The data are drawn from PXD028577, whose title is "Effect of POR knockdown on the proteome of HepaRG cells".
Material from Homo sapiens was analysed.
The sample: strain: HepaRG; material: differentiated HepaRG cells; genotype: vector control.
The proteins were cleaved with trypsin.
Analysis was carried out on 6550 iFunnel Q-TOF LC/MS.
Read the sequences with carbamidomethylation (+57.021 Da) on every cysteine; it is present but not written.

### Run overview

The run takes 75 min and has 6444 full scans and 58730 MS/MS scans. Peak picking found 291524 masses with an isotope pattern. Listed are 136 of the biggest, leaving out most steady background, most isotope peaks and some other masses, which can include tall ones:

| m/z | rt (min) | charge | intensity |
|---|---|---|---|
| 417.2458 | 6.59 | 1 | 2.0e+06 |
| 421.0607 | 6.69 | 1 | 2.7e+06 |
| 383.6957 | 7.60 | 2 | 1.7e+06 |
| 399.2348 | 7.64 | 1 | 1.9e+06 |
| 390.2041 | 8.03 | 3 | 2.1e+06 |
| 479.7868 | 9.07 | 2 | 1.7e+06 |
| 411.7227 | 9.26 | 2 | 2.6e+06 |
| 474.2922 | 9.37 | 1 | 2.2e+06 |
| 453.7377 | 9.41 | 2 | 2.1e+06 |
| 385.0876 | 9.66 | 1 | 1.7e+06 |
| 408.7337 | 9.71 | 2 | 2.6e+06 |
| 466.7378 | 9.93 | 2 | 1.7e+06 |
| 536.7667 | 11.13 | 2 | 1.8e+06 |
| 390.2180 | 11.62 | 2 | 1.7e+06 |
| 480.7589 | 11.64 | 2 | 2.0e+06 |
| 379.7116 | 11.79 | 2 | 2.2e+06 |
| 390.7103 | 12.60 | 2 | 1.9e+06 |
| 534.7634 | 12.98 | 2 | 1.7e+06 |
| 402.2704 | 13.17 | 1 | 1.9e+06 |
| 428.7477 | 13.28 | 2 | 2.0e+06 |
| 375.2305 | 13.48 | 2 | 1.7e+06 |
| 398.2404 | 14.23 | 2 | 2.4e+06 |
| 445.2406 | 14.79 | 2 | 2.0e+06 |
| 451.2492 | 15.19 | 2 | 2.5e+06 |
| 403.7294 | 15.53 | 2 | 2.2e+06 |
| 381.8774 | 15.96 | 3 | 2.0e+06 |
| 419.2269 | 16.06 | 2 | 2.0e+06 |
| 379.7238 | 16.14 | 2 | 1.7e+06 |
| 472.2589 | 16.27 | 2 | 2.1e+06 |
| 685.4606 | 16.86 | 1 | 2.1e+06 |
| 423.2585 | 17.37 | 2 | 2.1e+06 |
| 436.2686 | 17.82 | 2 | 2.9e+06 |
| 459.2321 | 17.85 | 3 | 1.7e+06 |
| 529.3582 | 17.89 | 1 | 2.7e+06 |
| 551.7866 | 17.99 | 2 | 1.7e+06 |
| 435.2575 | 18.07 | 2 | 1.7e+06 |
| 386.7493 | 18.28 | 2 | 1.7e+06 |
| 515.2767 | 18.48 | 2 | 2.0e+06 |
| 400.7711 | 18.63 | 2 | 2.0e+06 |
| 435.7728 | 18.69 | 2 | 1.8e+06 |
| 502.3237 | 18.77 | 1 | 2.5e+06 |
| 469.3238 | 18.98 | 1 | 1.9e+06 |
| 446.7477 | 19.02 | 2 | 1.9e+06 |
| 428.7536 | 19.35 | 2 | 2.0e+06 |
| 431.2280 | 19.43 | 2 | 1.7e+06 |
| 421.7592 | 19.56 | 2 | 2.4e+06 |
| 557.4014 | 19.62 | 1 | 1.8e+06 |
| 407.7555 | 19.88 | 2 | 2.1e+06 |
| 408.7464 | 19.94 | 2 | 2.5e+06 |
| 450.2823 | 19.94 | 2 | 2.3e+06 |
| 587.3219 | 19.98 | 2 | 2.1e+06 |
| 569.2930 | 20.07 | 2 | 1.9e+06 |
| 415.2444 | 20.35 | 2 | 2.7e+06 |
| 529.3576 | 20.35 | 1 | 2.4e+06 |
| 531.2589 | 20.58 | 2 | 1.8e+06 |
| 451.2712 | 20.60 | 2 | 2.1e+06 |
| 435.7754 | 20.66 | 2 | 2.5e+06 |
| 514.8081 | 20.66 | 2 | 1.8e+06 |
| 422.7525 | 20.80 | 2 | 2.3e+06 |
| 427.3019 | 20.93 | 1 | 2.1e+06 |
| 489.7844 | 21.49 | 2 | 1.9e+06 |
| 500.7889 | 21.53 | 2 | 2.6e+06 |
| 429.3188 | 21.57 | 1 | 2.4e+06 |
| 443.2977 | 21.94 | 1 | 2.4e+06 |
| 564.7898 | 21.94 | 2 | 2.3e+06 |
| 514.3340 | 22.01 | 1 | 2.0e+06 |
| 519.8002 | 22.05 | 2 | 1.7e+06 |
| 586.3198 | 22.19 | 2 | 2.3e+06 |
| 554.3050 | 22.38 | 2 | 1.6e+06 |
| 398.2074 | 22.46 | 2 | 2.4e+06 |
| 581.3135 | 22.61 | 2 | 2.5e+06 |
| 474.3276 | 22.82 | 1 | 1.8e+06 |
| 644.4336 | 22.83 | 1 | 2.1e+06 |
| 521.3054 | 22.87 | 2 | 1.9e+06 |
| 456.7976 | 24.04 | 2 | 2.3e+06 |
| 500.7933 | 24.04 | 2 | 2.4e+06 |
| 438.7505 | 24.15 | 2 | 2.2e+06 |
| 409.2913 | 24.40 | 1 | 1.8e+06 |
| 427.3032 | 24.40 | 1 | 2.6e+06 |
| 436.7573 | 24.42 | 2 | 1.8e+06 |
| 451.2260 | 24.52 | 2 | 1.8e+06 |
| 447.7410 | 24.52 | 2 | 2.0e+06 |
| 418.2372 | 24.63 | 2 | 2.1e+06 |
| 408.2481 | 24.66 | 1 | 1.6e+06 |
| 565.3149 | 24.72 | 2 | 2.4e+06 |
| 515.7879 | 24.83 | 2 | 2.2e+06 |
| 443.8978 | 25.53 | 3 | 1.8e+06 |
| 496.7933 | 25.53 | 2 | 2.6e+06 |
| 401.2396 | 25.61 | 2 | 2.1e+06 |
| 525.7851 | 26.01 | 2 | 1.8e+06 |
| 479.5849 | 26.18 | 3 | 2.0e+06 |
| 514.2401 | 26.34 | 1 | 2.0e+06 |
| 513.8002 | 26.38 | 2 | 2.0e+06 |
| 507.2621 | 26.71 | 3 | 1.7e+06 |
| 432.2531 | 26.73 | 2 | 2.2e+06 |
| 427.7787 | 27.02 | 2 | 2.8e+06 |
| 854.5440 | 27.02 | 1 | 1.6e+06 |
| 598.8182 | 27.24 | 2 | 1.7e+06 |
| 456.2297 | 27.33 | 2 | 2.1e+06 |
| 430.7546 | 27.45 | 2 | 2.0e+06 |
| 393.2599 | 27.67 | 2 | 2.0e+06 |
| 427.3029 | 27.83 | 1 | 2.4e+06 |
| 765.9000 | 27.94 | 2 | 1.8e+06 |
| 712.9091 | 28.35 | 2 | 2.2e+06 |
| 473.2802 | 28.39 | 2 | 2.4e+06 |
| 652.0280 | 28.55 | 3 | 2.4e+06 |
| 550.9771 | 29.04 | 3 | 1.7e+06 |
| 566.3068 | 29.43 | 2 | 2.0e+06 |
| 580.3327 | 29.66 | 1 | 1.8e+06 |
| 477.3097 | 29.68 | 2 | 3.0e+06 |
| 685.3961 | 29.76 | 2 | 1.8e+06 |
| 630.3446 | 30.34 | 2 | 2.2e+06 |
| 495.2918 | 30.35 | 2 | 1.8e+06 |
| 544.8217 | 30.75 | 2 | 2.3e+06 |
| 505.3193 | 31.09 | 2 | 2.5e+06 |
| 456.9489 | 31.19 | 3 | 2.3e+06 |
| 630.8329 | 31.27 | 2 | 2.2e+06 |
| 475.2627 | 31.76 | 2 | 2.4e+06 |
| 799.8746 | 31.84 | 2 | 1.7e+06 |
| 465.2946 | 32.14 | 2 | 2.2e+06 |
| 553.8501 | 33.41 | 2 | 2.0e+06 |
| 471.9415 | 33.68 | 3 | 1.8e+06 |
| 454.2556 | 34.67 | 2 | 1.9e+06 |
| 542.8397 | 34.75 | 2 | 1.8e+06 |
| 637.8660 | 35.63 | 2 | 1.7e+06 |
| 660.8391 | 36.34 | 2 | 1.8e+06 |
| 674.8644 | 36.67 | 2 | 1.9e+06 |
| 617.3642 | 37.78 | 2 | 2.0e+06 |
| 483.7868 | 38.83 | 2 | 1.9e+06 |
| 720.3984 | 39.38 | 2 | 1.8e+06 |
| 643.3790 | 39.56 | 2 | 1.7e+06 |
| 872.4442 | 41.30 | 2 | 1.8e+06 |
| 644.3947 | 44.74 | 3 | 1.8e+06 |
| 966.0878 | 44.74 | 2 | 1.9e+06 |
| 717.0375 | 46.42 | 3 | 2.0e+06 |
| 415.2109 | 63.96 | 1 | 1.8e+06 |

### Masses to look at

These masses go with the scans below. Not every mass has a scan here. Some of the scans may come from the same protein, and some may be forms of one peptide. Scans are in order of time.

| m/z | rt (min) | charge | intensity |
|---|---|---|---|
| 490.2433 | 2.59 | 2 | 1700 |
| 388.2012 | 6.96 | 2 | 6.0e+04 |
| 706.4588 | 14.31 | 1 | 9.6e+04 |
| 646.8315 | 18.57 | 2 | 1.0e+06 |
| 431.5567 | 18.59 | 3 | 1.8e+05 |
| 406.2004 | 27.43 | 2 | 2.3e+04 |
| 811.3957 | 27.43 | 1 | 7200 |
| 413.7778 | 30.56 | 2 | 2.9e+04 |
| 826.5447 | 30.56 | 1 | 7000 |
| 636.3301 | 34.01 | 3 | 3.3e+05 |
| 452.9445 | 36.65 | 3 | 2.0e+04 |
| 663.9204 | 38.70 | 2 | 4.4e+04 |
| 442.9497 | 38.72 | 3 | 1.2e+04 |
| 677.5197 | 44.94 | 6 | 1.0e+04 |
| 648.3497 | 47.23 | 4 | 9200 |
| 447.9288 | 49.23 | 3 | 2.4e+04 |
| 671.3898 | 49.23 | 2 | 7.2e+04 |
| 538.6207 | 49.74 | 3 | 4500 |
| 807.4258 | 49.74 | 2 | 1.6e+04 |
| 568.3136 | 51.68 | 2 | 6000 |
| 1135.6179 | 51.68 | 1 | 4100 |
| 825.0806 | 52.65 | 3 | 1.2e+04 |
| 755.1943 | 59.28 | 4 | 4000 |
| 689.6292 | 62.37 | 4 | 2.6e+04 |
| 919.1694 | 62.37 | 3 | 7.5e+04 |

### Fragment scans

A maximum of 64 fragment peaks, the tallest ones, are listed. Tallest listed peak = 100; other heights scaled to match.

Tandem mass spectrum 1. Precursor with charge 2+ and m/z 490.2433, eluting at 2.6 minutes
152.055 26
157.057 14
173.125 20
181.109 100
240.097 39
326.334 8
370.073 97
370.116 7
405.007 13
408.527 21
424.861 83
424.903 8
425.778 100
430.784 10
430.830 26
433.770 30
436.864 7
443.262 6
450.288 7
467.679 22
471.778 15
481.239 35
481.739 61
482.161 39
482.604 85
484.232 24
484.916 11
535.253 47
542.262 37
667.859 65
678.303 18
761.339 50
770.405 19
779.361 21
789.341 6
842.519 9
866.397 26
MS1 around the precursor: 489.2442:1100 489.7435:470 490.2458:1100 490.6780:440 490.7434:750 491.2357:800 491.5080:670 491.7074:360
Rank 1: LSTSSNSQR
Est. probability: 65%
Next best: nothing close
Source protein: E3 ubiquitin-protein ligase RNF213 (RNF213, Q63HN8), if the peptide is right
Explained peaks:
173.125 a2
481.239 parent-H2O^2
481.739 parent-NH3^2
678.303 y6
761.339 y7-H2O
779.361 y7
866.397 y8

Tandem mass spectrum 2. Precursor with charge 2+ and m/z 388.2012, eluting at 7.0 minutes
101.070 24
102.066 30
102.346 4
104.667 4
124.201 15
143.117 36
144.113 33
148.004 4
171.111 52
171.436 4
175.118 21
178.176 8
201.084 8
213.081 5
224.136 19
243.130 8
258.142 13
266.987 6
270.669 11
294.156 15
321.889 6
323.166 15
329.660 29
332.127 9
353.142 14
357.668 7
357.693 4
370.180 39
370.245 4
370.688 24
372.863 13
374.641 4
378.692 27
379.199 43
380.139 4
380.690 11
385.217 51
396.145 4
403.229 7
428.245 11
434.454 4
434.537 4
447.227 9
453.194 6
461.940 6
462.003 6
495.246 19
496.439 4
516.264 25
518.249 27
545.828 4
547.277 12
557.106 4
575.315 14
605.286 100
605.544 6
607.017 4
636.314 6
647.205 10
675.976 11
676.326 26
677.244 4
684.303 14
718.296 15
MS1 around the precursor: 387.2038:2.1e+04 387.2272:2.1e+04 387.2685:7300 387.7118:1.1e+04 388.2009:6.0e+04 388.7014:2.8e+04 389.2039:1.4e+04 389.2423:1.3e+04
Rank 1: VASDLDR
Est. probability: 95%
Next best: nothing close
Source protein: Periplakin (PPL, O60437)
Explained peaks:
143.117 a2
171.111 b2
175.118 y1
258.142 b3
329.660 y6-H2O^2
379.199 parent-H2O^2
385.217 y3-H2O
403.229 y3
518.249 y4
605.286 y5
676.326 y6

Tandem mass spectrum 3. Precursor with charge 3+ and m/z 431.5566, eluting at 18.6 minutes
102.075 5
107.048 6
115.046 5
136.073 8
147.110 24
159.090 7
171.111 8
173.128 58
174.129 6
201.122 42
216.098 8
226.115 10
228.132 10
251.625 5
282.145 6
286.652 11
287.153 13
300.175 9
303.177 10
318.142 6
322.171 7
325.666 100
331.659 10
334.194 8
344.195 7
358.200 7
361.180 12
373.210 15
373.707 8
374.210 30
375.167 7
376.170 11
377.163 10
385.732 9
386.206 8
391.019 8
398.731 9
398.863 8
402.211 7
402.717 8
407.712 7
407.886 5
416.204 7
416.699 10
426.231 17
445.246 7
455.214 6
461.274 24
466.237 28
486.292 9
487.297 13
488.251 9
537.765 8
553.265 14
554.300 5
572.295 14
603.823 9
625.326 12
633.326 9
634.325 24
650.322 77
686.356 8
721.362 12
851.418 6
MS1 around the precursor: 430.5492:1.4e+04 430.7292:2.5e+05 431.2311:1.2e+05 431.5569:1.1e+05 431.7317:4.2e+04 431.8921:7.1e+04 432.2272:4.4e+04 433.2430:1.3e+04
Rank 1: SLGSVQAPSYGAR
Est. probability: 90%
Next best: nothing close
Source protein: Keratin, type I cytoskeletal 18 (KRT18, P05783) (or a close relative)
Explained peaks:
136.073 imm. Y
171.111 internal LG
173.128 a2
201.122 b2
303.177 y3
325.666 y6^2
361.180 y7^2
416.204 y8-H2O^2
416.699 y8-NH3^2
426.231 b5-H2O
466.237 y4
537.765 y11-H2O^2
553.265 y5
554.300 b6-H2O
572.295 b6
625.326 b7-H2O
650.322 y6
721.362 y7
Apparently also in the isolation window: GGIM[Oxidation]LPEK (2+), giving y1 147.110, b3 228.132, b4 375.167, y4 486.292, b5 488.251, y5 633.326

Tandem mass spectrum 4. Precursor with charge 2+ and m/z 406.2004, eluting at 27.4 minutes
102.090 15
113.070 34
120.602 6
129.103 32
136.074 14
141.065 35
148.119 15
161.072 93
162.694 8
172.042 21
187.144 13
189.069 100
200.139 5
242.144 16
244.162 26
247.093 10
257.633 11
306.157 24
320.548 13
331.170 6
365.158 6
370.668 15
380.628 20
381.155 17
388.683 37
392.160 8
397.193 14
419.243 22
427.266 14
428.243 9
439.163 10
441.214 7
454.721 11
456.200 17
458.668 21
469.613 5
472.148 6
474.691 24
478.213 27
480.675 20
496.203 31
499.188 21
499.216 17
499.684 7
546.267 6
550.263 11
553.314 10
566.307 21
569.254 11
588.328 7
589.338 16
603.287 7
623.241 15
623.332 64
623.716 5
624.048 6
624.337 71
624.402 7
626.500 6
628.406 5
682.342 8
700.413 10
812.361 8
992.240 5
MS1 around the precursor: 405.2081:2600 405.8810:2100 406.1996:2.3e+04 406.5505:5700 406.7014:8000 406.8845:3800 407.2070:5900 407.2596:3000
Rank 1: GMGFLMR
Est. probability: 95%
Next best: nothing close
Source protein: Stalled ribosome sensor GCN1 (GCN1, Q92616)
Explained peaks:
161.072 a2
189.069 b2
306.157 y2
397.193 parent-H2O^2
419.243 y3
566.307 y4
623.332 y5

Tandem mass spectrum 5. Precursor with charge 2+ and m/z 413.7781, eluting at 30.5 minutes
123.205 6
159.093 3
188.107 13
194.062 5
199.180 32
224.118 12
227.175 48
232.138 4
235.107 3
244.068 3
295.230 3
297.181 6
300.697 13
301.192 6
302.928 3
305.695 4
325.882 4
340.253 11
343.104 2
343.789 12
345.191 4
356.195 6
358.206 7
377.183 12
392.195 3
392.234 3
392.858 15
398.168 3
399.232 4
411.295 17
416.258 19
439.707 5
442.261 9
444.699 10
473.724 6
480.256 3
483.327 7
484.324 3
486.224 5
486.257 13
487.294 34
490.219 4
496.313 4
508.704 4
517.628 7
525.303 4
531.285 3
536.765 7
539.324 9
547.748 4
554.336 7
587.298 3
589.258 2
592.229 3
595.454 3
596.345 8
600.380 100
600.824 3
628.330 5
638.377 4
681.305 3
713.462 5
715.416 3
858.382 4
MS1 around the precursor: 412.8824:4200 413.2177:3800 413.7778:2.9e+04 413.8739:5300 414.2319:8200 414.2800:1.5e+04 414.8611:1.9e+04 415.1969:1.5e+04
Rank 1: LLLAALGR
Est. probability: 85%
Next best: LILAGALR - 10%
The evidence is split between these peptides.
Source protein: DNA-directed RNA polymerase II subunit RPB2 (POLR2B, P30876)
Explained peaks (best match):
199.180 a2
227.175 b2
232.138 y2
300.697 y6^2
340.253 b3
399.232 y4-NH3
411.295 b4
416.258 y4
487.294 y5
600.380 y6
713.462 y7

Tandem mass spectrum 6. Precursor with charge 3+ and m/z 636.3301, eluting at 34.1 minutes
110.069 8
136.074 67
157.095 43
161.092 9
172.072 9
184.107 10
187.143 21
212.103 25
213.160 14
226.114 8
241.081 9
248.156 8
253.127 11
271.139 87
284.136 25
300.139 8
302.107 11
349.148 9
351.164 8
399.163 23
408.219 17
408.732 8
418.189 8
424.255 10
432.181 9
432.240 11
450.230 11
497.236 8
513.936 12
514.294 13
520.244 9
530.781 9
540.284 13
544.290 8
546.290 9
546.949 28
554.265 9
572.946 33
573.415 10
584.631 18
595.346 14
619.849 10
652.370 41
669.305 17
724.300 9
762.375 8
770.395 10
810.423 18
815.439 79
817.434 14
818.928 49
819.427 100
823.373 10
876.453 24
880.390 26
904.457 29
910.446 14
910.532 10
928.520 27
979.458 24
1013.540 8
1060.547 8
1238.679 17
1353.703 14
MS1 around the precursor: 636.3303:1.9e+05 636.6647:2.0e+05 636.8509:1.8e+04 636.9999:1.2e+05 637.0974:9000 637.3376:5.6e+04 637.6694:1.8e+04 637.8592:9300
Rank 1: VGNPWDPNVLYGPLHTK
Est. probability: 99%
Next best: nothing close
Source protein: Alpha-aminoadipic semialdehyde dehydrogenase (ALDH7A1, P49419)
Explained peaks:
110.069 imm. H
136.074 imm. Y
157.095 b2
172.072 internal GN
184.107 y3-H2O^2
212.103 internal NP
213.160 internal VL
248.156 y2
253.127 b3-H2O
271.139 b3
284.136 internal PW
351.164 b4-NH3
399.163 internal PWD
408.219 y7^2
424.255 internal PNVL
514.294 y9^2
554.265 b5
595.346 y5
619.849 y11^2
652.370 y6
669.305 b6
770.395 y13^2
810.423 y14-NH3^2
815.439 y7
818.928 y14^2
880.390 b8
904.457 y16^2
928.520 y8
979.458 b9
1238.679 y11
1353.703 y12

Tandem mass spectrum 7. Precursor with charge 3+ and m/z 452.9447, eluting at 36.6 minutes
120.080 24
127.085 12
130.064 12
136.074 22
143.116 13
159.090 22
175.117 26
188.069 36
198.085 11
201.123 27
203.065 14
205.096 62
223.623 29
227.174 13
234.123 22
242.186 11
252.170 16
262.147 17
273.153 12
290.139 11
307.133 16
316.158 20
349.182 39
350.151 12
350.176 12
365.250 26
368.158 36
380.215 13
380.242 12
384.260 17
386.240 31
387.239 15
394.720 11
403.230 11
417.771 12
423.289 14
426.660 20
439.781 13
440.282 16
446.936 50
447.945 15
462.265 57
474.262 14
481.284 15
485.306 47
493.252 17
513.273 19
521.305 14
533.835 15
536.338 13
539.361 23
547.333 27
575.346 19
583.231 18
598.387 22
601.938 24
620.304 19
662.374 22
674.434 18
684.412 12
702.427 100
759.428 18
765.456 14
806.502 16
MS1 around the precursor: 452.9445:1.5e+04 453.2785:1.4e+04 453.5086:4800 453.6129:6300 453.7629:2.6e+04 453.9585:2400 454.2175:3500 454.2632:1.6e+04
Rank 1: [Carbamyl]-TKLVLPSLISSR
Est. probability: 60%
Next best: TK[Carbamyl]LVLPSLISSR - 30%
These differ only in where the modification sits.
Source protein: Methanethiol oxidase (SELENBP1, Q13228)
Explained peaks (best match):
175.117 y1
262.147 y2
273.153 b2
349.182 y3
380.215 y7^2
386.240 b3
423.289 internal LVLP
446.936 parent-H2O^3
462.265 y4
485.306 b4
533.835 y10-H2O^2
575.346 y5
598.387 b5
662.374 y6
759.428 y7
765.456 b7-NH3

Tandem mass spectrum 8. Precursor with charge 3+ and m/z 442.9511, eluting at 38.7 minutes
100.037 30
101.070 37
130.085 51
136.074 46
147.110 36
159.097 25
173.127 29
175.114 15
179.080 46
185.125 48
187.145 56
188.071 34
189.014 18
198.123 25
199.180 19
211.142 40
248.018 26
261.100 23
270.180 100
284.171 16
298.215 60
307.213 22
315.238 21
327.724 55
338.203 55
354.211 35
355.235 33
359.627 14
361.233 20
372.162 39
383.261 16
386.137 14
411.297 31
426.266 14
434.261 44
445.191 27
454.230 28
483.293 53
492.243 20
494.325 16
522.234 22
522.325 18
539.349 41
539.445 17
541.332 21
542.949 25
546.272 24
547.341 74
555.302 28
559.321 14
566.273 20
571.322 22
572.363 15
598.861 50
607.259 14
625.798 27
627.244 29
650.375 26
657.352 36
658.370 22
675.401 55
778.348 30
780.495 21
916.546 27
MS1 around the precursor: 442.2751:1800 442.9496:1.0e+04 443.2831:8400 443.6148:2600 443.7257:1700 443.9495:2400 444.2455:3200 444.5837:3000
Rank 1: LALIQLQISSIK
Est. probability: 99%
Next best: nothing close
Source protein: Omega-amidase NIT2 (NIT2, Q9NQR4)
Explained peaks:
101.070 imm. Q
130.085 y1-NH3
185.125 b2
298.215 b3
338.203 y6^2
355.235 internal LIQ
411.297 b4
434.261 y4
483.293 internal IQLQ
522.325 b5-NH3
539.349 b5
547.341 y5
598.861 y11-NH3^2
658.370 y6-NH3
675.401 y6
780.495 b7
916.546 y8

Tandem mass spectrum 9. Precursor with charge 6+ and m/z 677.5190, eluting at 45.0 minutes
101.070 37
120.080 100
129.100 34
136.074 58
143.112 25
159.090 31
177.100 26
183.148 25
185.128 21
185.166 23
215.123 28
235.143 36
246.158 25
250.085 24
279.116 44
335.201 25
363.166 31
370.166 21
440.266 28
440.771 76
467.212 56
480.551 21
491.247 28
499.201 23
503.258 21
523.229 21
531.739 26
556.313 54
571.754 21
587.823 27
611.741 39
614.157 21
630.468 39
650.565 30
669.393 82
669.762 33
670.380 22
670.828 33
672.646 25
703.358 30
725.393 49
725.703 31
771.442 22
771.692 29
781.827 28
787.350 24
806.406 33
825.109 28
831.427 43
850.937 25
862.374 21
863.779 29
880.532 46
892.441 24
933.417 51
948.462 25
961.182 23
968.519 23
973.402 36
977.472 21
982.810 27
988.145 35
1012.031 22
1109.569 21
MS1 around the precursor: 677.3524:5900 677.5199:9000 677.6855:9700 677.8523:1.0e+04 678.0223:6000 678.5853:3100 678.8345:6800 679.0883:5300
Rank 1: VMDRPGNYVEPTIVTGLGHDASIAHTETFAPILYVFK picked at isotope +1
Est. probability: 55%
Next best: nothing close
Source protein: Alpha-aminoadipic semialdehyde dehydrogenase (ALDH7A1, P49419), if the peptide is right
Explained peaks:
120.080 imm. F
136.074 imm. Y
335.201 y5^2
440.266 y7^2
440.771 y7^2 isotope
467.212 b8^2
556.313 y4
669.393 y5
933.417 b8
988.145 b28^3
1012.031 y18^2

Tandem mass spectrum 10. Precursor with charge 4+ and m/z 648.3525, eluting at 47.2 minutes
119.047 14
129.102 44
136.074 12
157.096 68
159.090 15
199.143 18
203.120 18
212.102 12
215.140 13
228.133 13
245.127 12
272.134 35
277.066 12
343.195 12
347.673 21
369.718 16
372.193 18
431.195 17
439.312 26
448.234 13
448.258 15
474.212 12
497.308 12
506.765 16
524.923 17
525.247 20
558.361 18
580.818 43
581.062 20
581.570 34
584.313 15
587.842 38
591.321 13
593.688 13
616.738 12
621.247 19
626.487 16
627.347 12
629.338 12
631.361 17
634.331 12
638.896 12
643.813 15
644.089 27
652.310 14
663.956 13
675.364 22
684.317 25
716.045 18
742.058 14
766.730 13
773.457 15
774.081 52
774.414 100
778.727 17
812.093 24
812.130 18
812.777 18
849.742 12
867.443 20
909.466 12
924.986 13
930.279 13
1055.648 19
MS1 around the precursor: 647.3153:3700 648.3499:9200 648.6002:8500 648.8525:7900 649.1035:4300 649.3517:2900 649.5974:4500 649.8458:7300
Rank 1: none found

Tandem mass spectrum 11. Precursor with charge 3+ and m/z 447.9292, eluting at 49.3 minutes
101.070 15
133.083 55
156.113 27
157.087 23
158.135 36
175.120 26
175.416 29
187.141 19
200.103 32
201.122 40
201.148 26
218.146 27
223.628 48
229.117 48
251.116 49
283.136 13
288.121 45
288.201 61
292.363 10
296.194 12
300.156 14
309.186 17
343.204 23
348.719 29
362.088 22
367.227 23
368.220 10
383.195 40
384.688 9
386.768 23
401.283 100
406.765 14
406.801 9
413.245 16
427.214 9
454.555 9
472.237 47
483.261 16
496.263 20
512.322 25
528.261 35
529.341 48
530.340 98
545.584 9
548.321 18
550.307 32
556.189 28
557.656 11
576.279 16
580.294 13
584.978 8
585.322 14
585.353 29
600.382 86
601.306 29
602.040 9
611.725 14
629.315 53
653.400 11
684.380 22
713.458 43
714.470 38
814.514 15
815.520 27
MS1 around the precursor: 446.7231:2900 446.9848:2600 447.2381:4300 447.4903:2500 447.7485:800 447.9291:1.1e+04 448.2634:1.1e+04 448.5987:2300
Rank 1: DLLGETLAQLIR
Est. probability: 99%
Next best: nothing close
Source protein: Glutathione hydrolase 5 proenzyme (GGT5, P36269)
Explained peaks:
101.070 imm. Q
175.120 y1
201.122 a2
201.148 y3^2
229.117 b2
288.201 y2
300.156 internal LGE
348.719 y6-NH3^2
401.283 y3
512.322 y4-NH3
528.261 b5
529.341 y4
548.321 y10-H2O^2
600.382 y5
629.315 b6
713.458 y6
814.514 y7

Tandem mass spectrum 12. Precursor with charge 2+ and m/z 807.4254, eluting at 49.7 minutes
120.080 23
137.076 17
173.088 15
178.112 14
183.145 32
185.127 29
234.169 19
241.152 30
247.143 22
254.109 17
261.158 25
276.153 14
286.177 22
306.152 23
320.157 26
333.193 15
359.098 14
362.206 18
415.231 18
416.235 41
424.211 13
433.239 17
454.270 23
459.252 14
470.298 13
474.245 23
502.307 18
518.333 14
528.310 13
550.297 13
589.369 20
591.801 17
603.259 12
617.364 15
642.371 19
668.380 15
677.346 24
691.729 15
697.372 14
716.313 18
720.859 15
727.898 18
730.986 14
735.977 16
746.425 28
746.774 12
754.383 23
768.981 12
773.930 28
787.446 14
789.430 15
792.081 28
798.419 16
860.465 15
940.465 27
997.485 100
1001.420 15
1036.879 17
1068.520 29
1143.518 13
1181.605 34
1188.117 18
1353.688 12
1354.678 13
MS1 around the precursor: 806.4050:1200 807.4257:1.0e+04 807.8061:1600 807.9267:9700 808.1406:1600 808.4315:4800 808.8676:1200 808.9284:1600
Rank 1: LFTALAGWGFEVFR
Est. probability: 99%
Next best: nothing close
Source protein: Aquaporin-9 (AQP9, O43315)
Explained peaks:
120.080 imm. F
261.158 b2
286.177 internal TAL
320.157 internal FTA
362.206 b3
415.231 b4-H2O
433.239 b4
528.310 b5-H2O
550.297 y4
589.369 a6
617.364 b6
677.346 y12^2
754.383 y6
798.419 parent-H2O^2
860.465 b8
940.465 y7
997.485 y8
1068.520 y9
1181.605 y10
1353.688 y12

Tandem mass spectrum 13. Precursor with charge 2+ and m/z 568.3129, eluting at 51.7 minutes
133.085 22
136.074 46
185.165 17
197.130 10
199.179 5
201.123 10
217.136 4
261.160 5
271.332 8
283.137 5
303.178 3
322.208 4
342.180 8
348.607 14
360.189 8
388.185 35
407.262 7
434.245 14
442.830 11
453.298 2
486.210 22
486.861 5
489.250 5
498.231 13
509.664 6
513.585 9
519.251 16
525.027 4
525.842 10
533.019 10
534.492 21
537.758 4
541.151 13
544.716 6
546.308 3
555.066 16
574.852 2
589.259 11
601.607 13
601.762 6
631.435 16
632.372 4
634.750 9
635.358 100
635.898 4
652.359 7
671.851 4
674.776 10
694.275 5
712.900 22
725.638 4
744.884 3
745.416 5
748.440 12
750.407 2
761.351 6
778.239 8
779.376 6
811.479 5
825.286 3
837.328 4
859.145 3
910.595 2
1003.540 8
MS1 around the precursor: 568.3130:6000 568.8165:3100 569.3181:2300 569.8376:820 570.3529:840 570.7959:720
Rank 1: [Gln->pyro-Glu]-QLYLPMLFK
Est. probability: 85%
Next best: nothing close
Source protein: Exportin-1 (XPO1, O14980)
Explained peaks:
136.074 imm. Y
197.130 a2
360.189 a3
388.185 b3
407.262 y3
489.250 internal PMLF
635.358 y5
748.440 y6

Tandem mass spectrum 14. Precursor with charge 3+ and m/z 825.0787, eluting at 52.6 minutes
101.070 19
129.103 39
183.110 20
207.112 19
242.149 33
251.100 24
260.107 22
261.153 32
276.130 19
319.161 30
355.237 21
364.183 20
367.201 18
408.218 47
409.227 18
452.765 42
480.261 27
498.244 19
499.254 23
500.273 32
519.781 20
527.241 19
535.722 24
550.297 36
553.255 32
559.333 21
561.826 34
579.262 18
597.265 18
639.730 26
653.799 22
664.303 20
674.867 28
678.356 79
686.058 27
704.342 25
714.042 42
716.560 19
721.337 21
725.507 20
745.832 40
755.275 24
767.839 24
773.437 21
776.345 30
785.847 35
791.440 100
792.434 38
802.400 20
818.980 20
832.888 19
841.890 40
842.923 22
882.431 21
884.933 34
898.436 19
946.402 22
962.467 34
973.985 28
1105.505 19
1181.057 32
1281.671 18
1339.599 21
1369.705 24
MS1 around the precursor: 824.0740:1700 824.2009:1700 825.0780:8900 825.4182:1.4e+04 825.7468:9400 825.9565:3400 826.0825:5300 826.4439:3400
Rank 1: LSYYPHCLASFTELLQAAFGGK
Est. probability: 99%
Next best: nothing close
Source protein: Glycine N-methyltransferase (GNMT, Q14749)
Explained peaks:
101.070 imm. Q
183.110 b2-H2O
261.153 y3
276.130 internal AFG
364.183 b3
408.218 y4
452.765 y9^2
499.254 a4
527.241 b4
550.297 y6
553.255 b9^2
579.262 internal PHCLA
678.356 y7
776.345 b13-H2O^2
791.440 y8
832.888 b14-H2O^2
841.890 b14^2
898.436 b15^2
962.467 b16^2
973.985 y18^2
1105.505 b9
1281.671 y12
1339.599 b11

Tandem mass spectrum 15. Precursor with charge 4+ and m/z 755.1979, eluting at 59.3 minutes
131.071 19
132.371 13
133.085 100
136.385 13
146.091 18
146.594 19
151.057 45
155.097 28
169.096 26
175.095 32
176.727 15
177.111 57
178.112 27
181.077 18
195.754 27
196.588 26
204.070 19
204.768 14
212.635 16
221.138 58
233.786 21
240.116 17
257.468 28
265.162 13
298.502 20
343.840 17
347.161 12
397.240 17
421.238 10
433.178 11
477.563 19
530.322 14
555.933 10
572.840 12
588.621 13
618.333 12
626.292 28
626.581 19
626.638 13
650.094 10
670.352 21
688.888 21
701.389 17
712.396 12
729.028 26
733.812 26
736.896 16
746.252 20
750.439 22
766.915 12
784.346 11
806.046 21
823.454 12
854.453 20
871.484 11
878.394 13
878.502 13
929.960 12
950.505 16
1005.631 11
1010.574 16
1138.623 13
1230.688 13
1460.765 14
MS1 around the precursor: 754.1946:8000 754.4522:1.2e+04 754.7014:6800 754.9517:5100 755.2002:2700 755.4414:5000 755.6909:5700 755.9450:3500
Rank 1: unassigned

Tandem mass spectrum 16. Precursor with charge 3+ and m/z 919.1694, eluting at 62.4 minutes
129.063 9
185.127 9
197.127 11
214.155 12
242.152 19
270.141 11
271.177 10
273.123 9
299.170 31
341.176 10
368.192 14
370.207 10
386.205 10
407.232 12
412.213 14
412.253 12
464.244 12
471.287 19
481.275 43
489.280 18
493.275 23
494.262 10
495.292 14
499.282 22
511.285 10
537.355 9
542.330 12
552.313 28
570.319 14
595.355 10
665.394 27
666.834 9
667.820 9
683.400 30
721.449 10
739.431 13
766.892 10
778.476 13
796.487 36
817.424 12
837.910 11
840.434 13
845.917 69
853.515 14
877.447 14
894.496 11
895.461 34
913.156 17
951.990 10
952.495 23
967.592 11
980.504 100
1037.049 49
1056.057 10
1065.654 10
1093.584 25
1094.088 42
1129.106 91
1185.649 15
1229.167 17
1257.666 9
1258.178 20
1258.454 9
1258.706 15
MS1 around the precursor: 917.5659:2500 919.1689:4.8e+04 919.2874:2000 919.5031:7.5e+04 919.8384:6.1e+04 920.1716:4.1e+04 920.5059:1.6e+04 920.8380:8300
Rank 1: GALGSIALLGLVGTTVCSAFQHLGWVK
Est. probability: 99%
Next best: nothing close
Source protein: Glutathione S-transferase 3, mitochondrial (MGST3, O14880)
Explained peaks:
185.127 internal AL
214.155 a3
242.152 b3
271.177 a4
299.170 b4
368.192 b5-H2O
386.205 b5
471.287 a6
481.275 b6-H2O
489.280 y4
499.282 b6
542.330 a7
552.313 b7-H2O
570.319 b7
665.394 b8-H2O
666.834 y11^2
683.400 b8
739.431 y6
766.892 y13^2
778.476 b9-H2O
796.487 b9
817.424 y14^2
845.917 y15^2
853.515 b10
895.461 y16^2
913.156 parent-H2O^3
951.990 y17^2
980.504 y18^2
1037.049 y19^2
1065.654 b12
1093.584 y20^2
1094.088 y20^2 isotope
1129.106 y21^2
1185.649 y22^2
1229.167 y23^2
1257.666 y24^2
1258.178 y24^2 isotope

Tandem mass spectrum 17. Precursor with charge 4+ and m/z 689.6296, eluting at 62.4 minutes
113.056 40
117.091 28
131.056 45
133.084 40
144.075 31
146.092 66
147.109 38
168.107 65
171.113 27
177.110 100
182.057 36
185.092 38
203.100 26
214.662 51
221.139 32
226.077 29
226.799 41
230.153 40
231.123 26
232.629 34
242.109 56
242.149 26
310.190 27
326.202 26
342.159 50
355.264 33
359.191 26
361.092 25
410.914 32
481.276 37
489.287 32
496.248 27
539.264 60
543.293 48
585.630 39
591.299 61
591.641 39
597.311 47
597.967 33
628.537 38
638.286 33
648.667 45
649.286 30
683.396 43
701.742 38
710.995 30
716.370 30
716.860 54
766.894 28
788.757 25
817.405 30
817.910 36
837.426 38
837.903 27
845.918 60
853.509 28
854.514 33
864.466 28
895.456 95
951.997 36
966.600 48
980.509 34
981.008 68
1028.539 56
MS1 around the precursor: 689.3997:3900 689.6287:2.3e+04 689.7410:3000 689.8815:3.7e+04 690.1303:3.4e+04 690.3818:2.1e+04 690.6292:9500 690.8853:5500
Same neutral mass as scan 16, in a different charge state and at about the same time. The peaks in common include scan 16's b8, b10, y4, y13^2, y15^2, y16^2, y17^2 and y18^2.
Rank 1: GALGSIALLGLVGTTVCSAFQHLGWVK
Est. probability: 90%
Next best: nothing close
Source protein: Glutathione S-transferase 3, mitochondrial (MGST3, O14880)
Explained peaks:
242.149 b3
359.191 internal VGTT
481.276 b6-H2O
489.287 y4
543.293 y9^2
597.311 y16^3
683.396 b8
716.370 y12^2
766.894 y13^2
817.405 y14^2
817.910 y14^2 isotope
845.918 y15^2
853.509 b10
895.456 y16^2
951.997 y17^2
966.600 b11
980.509 y18^2
981.008 y18^2 isotope
1028.539 y19-NH3^2

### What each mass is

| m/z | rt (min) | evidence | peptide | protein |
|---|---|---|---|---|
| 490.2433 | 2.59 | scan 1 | LSTSSNSQR (uncertain) | RNF213, if the peptide is right |
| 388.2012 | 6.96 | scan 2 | VASDLDR | PPL |
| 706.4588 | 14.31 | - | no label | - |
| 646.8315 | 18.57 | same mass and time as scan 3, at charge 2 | SLGSVQAPSYGAR | KRT18 (or a close relative) |
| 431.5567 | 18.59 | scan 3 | SLGSVQAPSYGAR | KRT18 (or a close relative) |
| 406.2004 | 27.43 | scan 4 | GMGFLMR | GCN1 |
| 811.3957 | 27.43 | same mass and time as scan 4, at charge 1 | GMGFLMR | GCN1 |
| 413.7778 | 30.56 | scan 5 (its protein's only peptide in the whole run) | LLLAALGR | POLR2B (rests on one peptide) |
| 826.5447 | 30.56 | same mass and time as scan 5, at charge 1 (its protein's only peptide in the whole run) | LLLAALGR | POLR2B (rests on one peptide) |
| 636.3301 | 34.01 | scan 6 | VGNPWDPNVLYGPLHTK | ALDH7A1 |
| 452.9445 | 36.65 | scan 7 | [Carbamyl]-TKLVLPSLISSR (site uncertain) | SELENBP1 |
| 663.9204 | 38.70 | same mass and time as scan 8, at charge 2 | LALIQLQISSIK | NIT2 |
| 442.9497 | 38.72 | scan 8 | LALIQLQISSIK | NIT2 |
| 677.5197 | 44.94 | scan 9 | VMDRPGNYVEPTIVTGLGHDASIAHTETFAPILYVFK picked at isotope +1 (uncertain) | ALDH7A1, if the peptide is right |
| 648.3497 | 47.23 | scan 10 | no label | - |
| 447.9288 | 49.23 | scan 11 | DLLGETLAQLIR | GGT5 |
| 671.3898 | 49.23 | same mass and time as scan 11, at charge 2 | DLLGETLAQLIR | GGT5 |
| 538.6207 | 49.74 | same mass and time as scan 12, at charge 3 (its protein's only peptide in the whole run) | LFTALAGWGFEVFR | AQP9 (rests on one peptide) |
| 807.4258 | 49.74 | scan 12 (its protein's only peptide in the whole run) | LFTALAGWGFEVFR | AQP9 (rests on one peptide) |
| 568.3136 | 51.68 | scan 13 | [Gln->pyro-Glu]-QLYLPMLFK | XPO1 |
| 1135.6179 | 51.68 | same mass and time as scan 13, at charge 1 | [Gln->pyro-Glu]-QLYLPMLFK | XPO1 |
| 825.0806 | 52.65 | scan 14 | LSYYPHCLASFTELLQAAFGGK | GNMT |
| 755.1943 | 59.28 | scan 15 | no label | - |
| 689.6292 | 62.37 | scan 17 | GALGSIALLGLVGTTVCSAFQHLGWVK | MGST3 |
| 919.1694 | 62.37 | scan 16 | GALGSIALLGLVGTTVCSAFQHLGWVK | MGST3 |